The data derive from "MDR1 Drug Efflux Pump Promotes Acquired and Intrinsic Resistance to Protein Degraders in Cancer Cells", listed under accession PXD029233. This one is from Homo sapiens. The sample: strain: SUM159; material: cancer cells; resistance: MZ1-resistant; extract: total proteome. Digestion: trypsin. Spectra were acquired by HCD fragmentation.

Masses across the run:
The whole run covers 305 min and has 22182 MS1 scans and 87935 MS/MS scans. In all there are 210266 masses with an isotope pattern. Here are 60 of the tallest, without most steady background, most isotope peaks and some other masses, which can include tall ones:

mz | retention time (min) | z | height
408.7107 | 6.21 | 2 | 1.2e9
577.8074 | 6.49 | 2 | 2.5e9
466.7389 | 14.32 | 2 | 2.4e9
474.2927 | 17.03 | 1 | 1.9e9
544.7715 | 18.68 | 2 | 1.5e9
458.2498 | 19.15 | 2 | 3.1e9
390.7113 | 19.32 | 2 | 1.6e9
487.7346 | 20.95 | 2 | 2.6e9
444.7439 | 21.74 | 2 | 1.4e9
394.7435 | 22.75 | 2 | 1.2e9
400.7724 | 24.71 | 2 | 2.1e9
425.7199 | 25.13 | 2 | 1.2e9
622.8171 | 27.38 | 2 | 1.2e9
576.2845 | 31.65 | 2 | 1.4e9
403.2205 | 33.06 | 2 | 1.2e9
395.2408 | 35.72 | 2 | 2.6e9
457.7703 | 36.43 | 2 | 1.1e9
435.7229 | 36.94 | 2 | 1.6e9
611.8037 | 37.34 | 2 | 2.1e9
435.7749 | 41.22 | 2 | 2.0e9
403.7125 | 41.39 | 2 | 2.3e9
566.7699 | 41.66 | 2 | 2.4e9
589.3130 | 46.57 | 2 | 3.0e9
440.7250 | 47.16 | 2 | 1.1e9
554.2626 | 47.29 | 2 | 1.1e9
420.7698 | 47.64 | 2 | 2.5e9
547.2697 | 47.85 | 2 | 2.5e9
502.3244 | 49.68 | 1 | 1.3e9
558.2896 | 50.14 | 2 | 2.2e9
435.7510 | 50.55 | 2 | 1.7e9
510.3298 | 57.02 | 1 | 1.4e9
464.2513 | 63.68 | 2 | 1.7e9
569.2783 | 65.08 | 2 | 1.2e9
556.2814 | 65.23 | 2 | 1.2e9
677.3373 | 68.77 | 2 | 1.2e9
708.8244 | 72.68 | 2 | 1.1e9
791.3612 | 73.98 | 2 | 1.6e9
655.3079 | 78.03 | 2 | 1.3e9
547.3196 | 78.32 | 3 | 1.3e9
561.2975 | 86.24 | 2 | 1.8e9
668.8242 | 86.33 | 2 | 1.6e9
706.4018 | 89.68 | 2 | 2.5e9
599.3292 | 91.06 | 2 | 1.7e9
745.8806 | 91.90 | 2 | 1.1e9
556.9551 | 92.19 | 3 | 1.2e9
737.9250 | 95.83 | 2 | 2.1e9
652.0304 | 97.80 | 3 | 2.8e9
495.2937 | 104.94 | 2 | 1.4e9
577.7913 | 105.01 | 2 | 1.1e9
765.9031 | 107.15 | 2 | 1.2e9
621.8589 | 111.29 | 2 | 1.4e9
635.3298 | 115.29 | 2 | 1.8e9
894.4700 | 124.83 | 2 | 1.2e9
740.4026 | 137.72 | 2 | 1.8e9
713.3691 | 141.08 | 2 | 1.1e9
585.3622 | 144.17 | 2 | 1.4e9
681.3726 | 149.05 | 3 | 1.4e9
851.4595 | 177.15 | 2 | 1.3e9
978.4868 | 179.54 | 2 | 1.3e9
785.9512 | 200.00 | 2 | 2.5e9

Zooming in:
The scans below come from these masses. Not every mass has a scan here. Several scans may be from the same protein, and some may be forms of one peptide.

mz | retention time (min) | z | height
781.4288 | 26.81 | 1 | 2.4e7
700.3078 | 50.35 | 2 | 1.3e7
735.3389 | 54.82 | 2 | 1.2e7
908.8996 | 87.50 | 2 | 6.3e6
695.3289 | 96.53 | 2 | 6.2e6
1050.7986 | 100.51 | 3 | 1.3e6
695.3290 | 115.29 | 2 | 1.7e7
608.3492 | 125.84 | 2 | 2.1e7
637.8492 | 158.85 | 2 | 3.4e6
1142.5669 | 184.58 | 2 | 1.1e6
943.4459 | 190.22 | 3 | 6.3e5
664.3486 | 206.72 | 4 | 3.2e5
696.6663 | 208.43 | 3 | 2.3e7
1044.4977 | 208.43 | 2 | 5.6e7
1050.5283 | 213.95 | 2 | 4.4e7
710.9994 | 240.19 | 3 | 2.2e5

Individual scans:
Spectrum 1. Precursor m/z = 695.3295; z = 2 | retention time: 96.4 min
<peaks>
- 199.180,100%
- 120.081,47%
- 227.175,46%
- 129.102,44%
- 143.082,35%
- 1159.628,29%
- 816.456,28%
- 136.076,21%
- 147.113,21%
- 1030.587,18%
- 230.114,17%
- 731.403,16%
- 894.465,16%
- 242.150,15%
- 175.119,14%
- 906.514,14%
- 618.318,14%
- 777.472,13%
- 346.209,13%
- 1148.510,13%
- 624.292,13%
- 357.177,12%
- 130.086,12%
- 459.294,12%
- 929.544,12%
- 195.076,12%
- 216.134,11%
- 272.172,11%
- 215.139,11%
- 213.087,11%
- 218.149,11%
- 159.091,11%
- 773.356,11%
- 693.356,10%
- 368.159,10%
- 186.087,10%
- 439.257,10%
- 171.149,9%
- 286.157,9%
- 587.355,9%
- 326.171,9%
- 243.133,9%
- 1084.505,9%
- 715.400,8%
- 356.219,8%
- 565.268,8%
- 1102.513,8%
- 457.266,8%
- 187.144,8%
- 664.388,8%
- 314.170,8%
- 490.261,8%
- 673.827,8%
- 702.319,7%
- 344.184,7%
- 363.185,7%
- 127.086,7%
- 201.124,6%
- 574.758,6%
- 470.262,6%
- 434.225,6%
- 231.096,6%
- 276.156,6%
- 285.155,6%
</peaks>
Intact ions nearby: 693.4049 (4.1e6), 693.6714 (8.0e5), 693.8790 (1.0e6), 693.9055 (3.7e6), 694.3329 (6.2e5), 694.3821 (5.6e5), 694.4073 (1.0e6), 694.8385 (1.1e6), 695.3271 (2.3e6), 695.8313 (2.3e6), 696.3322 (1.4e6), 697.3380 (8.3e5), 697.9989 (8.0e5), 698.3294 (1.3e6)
What it could be:
1. [+43.0058]-VVDLM[+15.9949]AHMASKE, probable, 85%
Source protein: Glyceraldehyde-3-phosphate dehydrogenase (GAPDH, P04406)
Assignments:
y2: 276.156
y3: 363.185
y4: 434.225
y5: 565.268
y6: 702.319
y7: 773.356
y10: 1148.510
y10²⁺: 574.758
y11²⁺: 624.292
b1: 143.082
b2: 242.150
b3: 357.177
b4: 470.262
y10-CH4SO: 1084.505

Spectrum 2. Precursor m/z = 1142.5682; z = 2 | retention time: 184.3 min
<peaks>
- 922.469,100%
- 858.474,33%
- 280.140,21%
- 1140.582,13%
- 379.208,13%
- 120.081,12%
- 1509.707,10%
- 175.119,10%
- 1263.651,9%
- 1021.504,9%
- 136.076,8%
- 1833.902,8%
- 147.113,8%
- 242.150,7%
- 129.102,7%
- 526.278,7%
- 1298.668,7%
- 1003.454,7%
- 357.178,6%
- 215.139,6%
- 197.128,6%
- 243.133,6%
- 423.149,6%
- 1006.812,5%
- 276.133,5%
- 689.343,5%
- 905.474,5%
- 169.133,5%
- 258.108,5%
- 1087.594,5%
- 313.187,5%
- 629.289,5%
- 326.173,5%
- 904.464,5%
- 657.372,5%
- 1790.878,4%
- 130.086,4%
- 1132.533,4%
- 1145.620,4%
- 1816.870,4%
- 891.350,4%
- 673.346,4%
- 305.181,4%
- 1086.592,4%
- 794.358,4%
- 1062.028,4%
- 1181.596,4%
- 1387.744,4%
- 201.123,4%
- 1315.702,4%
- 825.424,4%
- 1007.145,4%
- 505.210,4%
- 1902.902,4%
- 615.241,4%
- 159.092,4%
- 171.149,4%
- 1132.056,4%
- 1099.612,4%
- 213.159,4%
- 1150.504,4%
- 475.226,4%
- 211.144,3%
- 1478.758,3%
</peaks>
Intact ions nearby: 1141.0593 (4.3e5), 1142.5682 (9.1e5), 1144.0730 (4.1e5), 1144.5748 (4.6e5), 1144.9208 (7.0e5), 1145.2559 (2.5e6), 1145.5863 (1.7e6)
What it could be:
1. ELFQEM[+15.9949]NIELVPPYM[+15.9949]IASK, probable, 90%
Source protein: Actin-like protein 6A (ACTL6A, O96019)
Assignments:
y1: 147.113
y3: 305.181
y7: 825.424
y8: 922.469
y11: 1263.651
y17²⁺: 1021.504
b2: 243.133
b9: 1150.504
y1-H2O: 129.102
y1-NH3: 130.086
y8-CH4SO: 858.474
y8-H2O: 904.464
b5-H2O: 629.289
b7-NH3: 891.350
b8-H2O: 1003.454
b11-CH4SO: 1298.668
a2: 215.139
internal NIE: 357.178
internal PPYM[+15.9949]: 505.210
immonium F: 120.081
immonium Y: 136.076
y8-H2O isotope: 905.474

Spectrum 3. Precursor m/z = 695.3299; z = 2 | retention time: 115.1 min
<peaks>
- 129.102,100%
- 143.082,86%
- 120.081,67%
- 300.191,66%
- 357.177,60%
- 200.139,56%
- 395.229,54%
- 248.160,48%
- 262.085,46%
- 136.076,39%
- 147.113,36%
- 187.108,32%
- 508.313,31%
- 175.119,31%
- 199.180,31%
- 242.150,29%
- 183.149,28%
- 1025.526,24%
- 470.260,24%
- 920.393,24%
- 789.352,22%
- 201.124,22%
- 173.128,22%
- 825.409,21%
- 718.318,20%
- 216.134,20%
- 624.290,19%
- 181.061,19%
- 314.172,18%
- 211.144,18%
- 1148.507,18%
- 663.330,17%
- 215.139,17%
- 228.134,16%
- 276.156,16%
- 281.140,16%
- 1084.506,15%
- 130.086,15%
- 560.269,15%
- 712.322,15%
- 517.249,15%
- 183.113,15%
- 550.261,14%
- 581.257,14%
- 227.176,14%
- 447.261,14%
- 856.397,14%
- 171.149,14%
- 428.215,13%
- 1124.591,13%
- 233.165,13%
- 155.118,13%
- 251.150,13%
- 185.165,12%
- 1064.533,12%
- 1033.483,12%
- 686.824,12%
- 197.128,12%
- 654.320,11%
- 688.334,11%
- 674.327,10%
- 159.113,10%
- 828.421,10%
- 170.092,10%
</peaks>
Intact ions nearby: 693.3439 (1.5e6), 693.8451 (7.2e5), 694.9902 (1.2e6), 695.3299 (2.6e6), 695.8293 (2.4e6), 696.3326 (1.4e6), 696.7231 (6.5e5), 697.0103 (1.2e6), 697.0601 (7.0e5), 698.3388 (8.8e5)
Same precursor as scan 1, but 19 min later. A modification may sit on another residue here, which would move the fragments between the two sites. Shared peaks include that scan's b1, b2, b3, b4, y2, y10 and y11²⁺.
What it could be:
1. [+43.0058]-VVDLMAHM[+15.9949]ASKE, probable, 90%
Source protein: Glyceraldehyde-3-phosphate dehydrogenase (GAPDH, P04406)
Assignments:
y2: 276.156
y5: 581.257
y6: 718.318
y7: 789.352
y8: 920.393
y9: 1033.483
y9²⁺: 517.249
y10: 1148.507
y11²⁺: 624.290
b1: 143.082
b2: 242.150
b3: 357.177
b4: 470.260
y8-CH4SO: 856.397
y10-CH4SO: 1084.506
b6-H2O: 654.320
parent-CH4SO²⁺: 663.330

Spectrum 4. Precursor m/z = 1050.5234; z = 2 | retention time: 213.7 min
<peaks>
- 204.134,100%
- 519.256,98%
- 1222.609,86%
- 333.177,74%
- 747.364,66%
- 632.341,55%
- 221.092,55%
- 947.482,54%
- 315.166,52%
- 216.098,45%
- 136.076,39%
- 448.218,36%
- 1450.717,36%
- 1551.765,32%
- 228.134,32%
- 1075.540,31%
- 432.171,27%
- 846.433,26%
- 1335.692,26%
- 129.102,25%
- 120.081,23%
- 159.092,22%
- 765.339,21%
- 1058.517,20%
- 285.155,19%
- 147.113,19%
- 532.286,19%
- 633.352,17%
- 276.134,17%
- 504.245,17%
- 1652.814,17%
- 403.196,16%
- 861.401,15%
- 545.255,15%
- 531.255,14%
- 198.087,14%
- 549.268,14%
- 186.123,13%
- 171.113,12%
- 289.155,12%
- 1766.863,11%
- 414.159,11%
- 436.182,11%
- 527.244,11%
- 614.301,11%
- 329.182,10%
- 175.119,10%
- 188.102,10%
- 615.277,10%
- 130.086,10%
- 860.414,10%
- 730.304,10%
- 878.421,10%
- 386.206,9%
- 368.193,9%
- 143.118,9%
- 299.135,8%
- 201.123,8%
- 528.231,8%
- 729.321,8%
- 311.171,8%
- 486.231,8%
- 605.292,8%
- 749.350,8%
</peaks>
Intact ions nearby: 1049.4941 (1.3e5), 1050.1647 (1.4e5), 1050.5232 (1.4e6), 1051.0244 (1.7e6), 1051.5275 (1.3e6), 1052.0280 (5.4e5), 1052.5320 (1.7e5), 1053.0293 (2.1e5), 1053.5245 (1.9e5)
What it could be:
1. YGINTTDIFQTVDLWEGK, confident, 99%
Source protein: Transgelin-2 (TAGLN2, P37802)
Assignments:
y1: 147.113
y2: 204.134
y3: 333.177
y4: 519.256
y5: 632.341
y6: 747.364
y7: 846.433
y8: 947.482
y9: 1075.540
y10: 1222.609
y11: 1335.692
y12: 1450.717
y13: 1551.765
y14: 1652.814
y15: 1766.863
b2: 221.092
b4: 448.218
b5: 549.268
b7: 765.339
b8: 878.421
y1-H2O: 129.102
y1-NH3: 130.086
y2-H2O: 186.123
y3-H2O: 315.166
y9-NH3: 1058.517
b5-H2O: 531.255
b8-H2O: 860.414
b8-NH3: 861.401
internal GI-CO: 143.118
internal GI: 171.113
internal NT-CO: 188.102
internal NT-H2O: 198.087
internal TV: 201.123
internal NT: 216.098
internal IN: 228.134
internal FQ: 276.134
internal GIN: 285.155
internal INT-H2O: 311.171
internal INT: 329.182
internal GINT: 386.206
internal NTTD: 432.171
internal LWEG: 486.231
internal DIFQ: 504.245
immonium F: 120.081
immonium Y: 136.076
immonium W: 159.092

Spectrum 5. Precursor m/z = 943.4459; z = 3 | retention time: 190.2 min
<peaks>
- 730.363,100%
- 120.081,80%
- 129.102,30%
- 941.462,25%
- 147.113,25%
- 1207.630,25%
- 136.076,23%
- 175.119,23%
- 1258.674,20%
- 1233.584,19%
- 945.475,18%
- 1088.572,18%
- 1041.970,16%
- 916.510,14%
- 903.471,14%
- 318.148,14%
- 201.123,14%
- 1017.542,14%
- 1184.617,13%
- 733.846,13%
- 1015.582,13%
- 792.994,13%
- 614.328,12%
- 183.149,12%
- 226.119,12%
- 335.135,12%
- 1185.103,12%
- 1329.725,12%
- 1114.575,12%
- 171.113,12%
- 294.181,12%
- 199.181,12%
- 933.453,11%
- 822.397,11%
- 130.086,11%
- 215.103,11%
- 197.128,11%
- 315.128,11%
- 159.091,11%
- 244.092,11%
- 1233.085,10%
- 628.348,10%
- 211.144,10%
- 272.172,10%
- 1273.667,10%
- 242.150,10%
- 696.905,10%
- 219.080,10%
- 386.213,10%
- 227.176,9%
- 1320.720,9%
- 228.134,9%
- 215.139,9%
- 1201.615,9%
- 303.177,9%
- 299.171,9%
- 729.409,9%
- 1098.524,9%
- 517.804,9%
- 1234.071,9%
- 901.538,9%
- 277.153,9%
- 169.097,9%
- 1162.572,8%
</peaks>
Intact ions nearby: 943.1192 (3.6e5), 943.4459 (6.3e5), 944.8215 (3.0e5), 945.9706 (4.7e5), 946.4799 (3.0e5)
What it could be:
1. VDFPTAIGMVVERDDGSTLM[+15.9949]EIDGDK at M+2, unlikely, 35%
2. VDFPTAIGM[+15.9949]VVERDDGSTLMEIDGDK at M+2, unlikely, 25%
Source protein: Actin-like protein 6A (ACTL6A, O96019), if the peptide is right
Assignments, taking the likeliest candidate:
y1: 147.113
y19²⁺: 1041.970
y23²⁺: 1233.085
b2: 215.103
y1-H2O: 129.102
y1-NH3: 130.086
immonium F: 120.081
y23²⁺ isotope: 1233.584

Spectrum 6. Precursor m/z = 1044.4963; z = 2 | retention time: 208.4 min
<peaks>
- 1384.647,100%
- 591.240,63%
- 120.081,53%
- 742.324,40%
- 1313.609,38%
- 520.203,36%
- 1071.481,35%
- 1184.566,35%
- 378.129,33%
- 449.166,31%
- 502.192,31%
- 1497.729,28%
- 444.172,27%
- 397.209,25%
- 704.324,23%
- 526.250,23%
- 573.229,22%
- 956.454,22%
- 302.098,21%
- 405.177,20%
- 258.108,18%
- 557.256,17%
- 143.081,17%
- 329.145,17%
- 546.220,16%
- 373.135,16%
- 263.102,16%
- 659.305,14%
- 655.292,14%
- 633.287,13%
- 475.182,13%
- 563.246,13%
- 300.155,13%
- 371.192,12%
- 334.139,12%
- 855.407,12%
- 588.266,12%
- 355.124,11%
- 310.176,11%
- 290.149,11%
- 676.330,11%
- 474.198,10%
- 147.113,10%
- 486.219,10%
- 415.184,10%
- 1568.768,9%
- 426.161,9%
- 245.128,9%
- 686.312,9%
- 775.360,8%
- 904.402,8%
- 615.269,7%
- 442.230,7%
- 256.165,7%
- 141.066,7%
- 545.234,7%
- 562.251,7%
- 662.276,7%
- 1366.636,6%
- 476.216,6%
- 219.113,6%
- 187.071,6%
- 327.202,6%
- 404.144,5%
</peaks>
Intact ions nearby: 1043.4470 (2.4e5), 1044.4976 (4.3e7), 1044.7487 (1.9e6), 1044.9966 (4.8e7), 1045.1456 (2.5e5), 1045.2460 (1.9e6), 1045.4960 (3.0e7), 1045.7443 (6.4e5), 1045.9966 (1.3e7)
What it could be:
1. AAFDDAIAELDTLSEESYK, probable, 90%
Source protein: 14-3-3 protein epsilon (YWHAE, P62258)
Assignments:
y1: 147.113
y2: 310.176
y3: 397.209
y4: 526.250
y5: 655.292
y6: 742.324
y7: 855.407
y8: 956.454
y9: 1071.481
y10: 1184.566
y11: 1313.609
y12: 1384.647
y13: 1497.729
y14: 1568.768
b2: 143.081
b3: 290.149
b4: 405.177
b5: 520.203
b6: 591.240
b7: 704.324
b8: 775.360
b9: 904.402
y12-H2O: 1366.636
b5-H2O: 502.192
b6-H2O: 573.229
b7-H2O: 686.312
a6: 563.246
a7: 676.330
internal DA: 187.071
internal AF: 219.113
internal AIA: 256.165
internal FD: 263.102
internal DAI: 300.155
internal DDA: 302.098
internal AFD: 334.139
internal DAIA: 371.192
internal FDD: 378.129
internal DDAI: 415.184
internal AFDD: 449.166
immonium F: 120.081

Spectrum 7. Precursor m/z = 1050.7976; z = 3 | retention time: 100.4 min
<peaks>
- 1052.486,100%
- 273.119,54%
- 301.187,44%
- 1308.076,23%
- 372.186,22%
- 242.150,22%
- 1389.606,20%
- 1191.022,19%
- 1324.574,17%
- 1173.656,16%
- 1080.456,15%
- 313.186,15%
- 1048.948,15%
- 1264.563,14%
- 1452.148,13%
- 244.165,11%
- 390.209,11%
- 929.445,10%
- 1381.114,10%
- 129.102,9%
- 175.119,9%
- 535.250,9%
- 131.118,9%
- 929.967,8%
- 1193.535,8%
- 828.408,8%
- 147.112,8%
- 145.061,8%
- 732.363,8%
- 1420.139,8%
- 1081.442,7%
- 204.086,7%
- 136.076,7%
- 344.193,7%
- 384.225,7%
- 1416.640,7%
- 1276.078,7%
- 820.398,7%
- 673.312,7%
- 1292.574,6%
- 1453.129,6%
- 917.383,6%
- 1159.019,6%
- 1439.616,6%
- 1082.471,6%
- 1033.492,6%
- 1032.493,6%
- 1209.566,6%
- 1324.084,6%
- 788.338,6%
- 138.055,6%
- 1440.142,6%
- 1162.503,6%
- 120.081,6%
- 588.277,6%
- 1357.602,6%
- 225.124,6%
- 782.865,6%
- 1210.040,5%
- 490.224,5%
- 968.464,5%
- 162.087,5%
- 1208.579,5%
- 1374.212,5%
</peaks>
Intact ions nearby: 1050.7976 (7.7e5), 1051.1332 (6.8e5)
What it could be:
1. SGQVYSFGC[+57.0215]NDEGALGRDTSVEGSEM[+15.9949]VPGK at M+1, probable, 90%
Source protein: Regulator of chromosome condensation (RCC1, P18754)
Assignments:
y1: 147.112
y3: 301.187
y8: 820.398
y15²⁺: 782.865
y22²⁺: 1162.503
y23²⁺: 1191.022
y24²⁺: 1264.563
y25²⁺: 1308.076
y26²⁺: 1389.606
b2: 145.061
b3: 273.119
b4: 372.186
b5: 535.250
y1-H2O: 129.102
y23-CH4SO²⁺: 1159.019
y25-CH4SO²⁺: 1276.078
y26-CH4SO²⁺: 1357.602
a4: 344.193
internal GAL: 242.150
immonium F: 120.081
immonium Y: 136.076

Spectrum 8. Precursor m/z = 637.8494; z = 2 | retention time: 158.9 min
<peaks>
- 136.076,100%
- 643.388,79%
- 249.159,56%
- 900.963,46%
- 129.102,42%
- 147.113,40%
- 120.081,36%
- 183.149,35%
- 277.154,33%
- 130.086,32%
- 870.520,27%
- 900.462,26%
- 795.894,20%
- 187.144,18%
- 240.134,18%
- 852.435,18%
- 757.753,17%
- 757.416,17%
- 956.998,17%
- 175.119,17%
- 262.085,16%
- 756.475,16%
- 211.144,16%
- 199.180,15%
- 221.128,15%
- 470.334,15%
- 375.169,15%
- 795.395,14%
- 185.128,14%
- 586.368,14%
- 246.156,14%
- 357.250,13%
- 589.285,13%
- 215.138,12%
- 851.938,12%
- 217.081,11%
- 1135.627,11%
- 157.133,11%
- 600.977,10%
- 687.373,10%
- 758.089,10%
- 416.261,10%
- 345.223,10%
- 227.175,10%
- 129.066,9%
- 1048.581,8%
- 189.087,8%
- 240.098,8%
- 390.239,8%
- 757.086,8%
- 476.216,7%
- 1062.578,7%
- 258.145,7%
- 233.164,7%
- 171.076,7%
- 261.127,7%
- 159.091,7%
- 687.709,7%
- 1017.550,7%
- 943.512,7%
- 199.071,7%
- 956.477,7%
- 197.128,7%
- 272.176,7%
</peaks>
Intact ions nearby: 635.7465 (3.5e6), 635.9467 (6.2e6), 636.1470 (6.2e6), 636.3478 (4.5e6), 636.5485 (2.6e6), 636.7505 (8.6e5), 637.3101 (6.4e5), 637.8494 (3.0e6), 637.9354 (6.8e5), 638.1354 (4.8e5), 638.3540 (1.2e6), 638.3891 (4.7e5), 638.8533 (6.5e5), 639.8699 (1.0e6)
What it could be:
1. [+43.0058]-TLM[+15.9949]NLGGLAVAR, probable, 85%
Source protein: Transgelin-2 (TAGLN2, P37802)
Assignments:
y1: 175.119
y2: 246.156
y3: 345.223
y4: 416.261
y6: 586.368
y7: 643.388
y8: 756.475
y9: 870.520
y10: 1017.550
b2: 258.145
b2-H2O: 240.134

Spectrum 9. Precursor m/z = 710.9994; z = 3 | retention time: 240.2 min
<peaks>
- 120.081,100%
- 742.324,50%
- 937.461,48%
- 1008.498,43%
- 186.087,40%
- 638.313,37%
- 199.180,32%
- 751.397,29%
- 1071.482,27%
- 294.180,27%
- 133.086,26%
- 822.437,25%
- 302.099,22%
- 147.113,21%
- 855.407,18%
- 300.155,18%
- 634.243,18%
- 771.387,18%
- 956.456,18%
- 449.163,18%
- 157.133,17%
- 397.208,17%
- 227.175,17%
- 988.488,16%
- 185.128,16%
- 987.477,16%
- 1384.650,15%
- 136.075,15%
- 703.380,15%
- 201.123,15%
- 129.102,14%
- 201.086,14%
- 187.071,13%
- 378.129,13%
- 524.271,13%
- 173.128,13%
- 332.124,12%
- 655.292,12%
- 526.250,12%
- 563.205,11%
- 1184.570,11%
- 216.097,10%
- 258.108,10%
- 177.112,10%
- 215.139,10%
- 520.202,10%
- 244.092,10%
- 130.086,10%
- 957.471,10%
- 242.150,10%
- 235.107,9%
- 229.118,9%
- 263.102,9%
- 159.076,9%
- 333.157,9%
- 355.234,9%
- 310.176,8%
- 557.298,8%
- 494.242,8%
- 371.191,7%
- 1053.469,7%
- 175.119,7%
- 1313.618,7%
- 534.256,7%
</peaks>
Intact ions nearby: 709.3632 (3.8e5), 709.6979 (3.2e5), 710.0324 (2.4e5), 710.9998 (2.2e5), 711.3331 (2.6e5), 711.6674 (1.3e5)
Against scan 6, this peptide measures about 43.00 Da heavier. Recurring here: scan 6's y5, y6, y7, y8, y9, y10, y11 and y12. Moved by the same mass: scan 6's b3 to 333.157, b5 to 563.205, b6 to 634.243.
What it could be:
1. [+43.0058]-AAFDDAIAELDTLSEESYK, probable, 85%
Source protein: 14-3-3 protein epsilon (YWHAE, P62258)
Assignments:
y1: 147.113
y2: 310.176
y3: 397.208
y4: 526.250
y5: 655.292
y6: 742.324
y7: 855.407
y8: 956.456
y9: 1071.482
y10: 1184.570
y11: 1313.618
y12: 1384.650
b2: 186.087
b3: 333.157
b5: 563.205
b6: 634.243
y1-H2O: 129.102
y1-NH3: 130.086
y9-H2O: 1053.469
internal DAI: 300.155
internal DDA: 302.099
internal DAIA: 371.191
internal FDD: 378.129
internal AFDD: 449.163
immonium F: 120.081
immonium Y: 136.075

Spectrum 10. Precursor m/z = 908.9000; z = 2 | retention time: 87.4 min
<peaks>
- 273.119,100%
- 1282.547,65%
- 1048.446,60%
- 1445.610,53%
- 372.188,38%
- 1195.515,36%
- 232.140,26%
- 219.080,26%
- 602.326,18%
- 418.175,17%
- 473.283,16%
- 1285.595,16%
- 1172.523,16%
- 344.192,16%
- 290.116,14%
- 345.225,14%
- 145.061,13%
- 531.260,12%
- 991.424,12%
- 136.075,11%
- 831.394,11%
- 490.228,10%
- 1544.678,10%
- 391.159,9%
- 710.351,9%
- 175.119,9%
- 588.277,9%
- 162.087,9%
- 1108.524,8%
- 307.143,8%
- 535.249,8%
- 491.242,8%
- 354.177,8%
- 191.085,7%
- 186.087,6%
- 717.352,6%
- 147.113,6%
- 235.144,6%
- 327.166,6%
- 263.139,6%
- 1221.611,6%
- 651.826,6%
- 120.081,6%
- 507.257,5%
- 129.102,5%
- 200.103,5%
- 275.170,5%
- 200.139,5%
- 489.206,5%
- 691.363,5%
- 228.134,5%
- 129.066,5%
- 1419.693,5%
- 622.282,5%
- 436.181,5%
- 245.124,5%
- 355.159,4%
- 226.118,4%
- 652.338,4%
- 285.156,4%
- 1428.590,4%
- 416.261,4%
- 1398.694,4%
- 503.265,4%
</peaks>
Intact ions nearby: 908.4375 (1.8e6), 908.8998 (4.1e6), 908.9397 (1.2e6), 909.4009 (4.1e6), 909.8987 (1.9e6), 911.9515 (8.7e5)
What it could be:
1. SGQVYSFGC[+57.0215]NDEGALGR, confident, 99%
Source protein: Regulator of chromosome condensation (RCC1, P18754)
Assignments:
y1: 175.119
y2: 232.140
y3: 345.225
y4: 416.261
y5: 473.283
y6: 602.326
y7: 717.352
y8: 831.394
y9: 991.424
y10: 1048.446
y11: 1195.515
y12: 1282.547
y13: 1445.610
y14: 1544.678
b2: 145.061
b3: 273.119
b4: 372.188
b5: 535.249
b6: 622.282
y13-NH3: 1428.590
b4-H2O: 354.177
b4-NH3: 355.159
a3: 245.124
a4: 344.192
a5: 507.257
internal GA: 129.066
internal GQ: 186.087
internal QV-CO: 200.139
internal QV: 228.134
internal VY-CO: 235.144
internal VY: 263.139
internal GQV: 285.156
immonium F: 120.081
immonium Y: 136.075

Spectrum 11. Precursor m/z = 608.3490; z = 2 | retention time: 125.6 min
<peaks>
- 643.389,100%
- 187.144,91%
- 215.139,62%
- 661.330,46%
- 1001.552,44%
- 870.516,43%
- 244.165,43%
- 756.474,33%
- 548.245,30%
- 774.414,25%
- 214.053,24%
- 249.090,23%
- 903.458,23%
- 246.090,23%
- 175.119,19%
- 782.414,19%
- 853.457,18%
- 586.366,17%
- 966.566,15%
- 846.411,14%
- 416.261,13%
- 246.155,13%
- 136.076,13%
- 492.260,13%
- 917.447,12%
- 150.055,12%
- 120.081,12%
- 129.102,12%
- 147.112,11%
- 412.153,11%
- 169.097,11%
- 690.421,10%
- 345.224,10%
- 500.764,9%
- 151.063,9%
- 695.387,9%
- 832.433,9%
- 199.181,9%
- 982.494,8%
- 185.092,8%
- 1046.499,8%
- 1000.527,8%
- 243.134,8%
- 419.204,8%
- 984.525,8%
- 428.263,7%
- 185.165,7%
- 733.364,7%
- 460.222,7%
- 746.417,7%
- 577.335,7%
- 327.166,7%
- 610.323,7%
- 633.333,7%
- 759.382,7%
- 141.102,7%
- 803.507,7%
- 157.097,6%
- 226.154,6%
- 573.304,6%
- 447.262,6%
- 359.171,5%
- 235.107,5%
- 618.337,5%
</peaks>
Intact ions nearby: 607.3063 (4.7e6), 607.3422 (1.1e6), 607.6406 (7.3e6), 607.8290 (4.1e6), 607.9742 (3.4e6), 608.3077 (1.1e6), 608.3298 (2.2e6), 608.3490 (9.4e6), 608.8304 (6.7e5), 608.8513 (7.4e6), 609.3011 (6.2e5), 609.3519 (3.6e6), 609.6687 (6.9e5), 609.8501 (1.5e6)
Relative to scan 8, this peptide measures about 59.00 Da lighter. Recurring here: scan 8's y1, y2, y3, y4, y6, y7, y8 and y9.
What it could be:
1. TLMNLGGLAVAR, confident, 99%
Source protein: Transgelin-2 (TAGLN2, P37802)
Assignments:
y1: 175.119
y2: 246.155
y3: 345.224
y4: 416.261
y6: 586.366
y7: 643.389
y8: 756.474
y9: 870.516
y10: 1001.552
b2: 215.139
b4: 460.222
b5: 573.304
y10-NH3: 984.525
b8-H2O: 782.414
b9-H2O: 853.457
a2: 187.144
internal MN: 246.090

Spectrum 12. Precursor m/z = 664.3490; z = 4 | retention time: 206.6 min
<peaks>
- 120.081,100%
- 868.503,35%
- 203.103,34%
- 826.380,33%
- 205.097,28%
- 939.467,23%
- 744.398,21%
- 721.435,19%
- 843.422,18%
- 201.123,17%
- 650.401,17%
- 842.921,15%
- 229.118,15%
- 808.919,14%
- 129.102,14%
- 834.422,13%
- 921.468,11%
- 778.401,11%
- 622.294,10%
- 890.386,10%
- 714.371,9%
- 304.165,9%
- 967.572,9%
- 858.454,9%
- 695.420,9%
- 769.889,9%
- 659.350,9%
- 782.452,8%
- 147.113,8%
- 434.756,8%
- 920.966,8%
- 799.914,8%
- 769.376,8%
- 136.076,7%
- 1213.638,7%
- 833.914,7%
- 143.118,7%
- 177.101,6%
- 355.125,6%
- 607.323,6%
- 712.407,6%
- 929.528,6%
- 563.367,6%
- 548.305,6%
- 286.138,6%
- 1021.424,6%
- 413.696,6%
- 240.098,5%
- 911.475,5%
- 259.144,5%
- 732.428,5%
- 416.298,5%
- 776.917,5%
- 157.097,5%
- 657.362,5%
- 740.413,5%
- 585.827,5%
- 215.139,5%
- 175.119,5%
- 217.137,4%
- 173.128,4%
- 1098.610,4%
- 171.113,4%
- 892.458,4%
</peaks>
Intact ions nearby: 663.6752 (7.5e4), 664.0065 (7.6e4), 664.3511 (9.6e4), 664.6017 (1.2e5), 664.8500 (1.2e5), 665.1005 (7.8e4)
What it could be:
1. [+43.0058]-VIHDNFGIVEGLM[+15.9949]TTVHAITATQK, unlikely, 35%
Source protein: Glyceraldehyde-3-phosphate dehydrogenase (GAPDH, P04406), if the peptide is right
Assignments:
y1: 147.113
y5: 548.305
y7: 732.428
y11²⁺: 585.827
y12²⁺: 659.350
y14²⁺: 744.398
y15²⁺: 808.919
y16²⁺: 858.454
b5: 622.294
b7: 826.380
b7²⁺: 413.696
b8: 939.467
y1-H2O: 129.102
y15-CH4SO²⁺: 776.917
y15-H2O²⁺: 799.914
a8: 911.475
internal VEG: 286.138
immonium F: 120.081

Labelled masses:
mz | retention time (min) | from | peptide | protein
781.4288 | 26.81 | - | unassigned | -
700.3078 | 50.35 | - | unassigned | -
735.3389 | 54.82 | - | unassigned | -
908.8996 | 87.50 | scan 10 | SGQVYSFGC[+57.0215]NDEGALGR | RCC1
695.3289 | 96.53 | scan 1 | [+43.0058]-VVDLM[+15.9949]AHMASKE | GAPDH
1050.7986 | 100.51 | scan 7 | SGQVYSFGC[+57.0215]NDEGALGRDTSVEGSEM[+15.9949]VPGK at M+1 | RCC1
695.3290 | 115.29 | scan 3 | [+43.0058]-VVDLMAHM[+15.9949]ASKE | GAPDH
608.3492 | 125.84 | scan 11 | TLMNLGGLAVAR | TAGLN2
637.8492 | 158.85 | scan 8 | [+43.0058]-TLM[+15.9949]NLGGLAVAR | TAGLN2
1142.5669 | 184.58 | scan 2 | ELFQEM[+15.9949]NIELVPPYM[+15.9949]IASK | ACTL6A
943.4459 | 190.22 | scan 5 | VDFPTAIGMVVERDDGSTLM[+15.9949]EIDGDK at M+2 (only a guess) | ACTL6A, if the peptide is right
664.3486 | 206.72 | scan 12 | [+43.0058]-VIHDNFGIVEGLM[+15.9949]TTVHAITATQK (only a guess) | GAPDH, if the peptide is right
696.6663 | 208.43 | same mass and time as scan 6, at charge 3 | AAFDDAIAELDTLSEESYK | YWHAE
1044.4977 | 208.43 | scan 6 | AAFDDAIAELDTLSEESYK | YWHAE
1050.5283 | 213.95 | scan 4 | YGINTTDIFQTVDLWEGK | TAGLN2
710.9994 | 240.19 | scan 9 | [+43.0058]-AAFDDAIAELDTLSEESYK | YWHAE

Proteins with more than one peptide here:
- Scans 4, 8 and 11: 2 peptides of Transgelin-2 (TAGLN2, P37802). These scans cover residues 103-120 and 128-139 of its 199 residues.
- Scans 7 and 10: 2 peptides of Regulator of chromosome condensation (RCC1, P18754). These scans cover residues 85-114 of its 421 residues.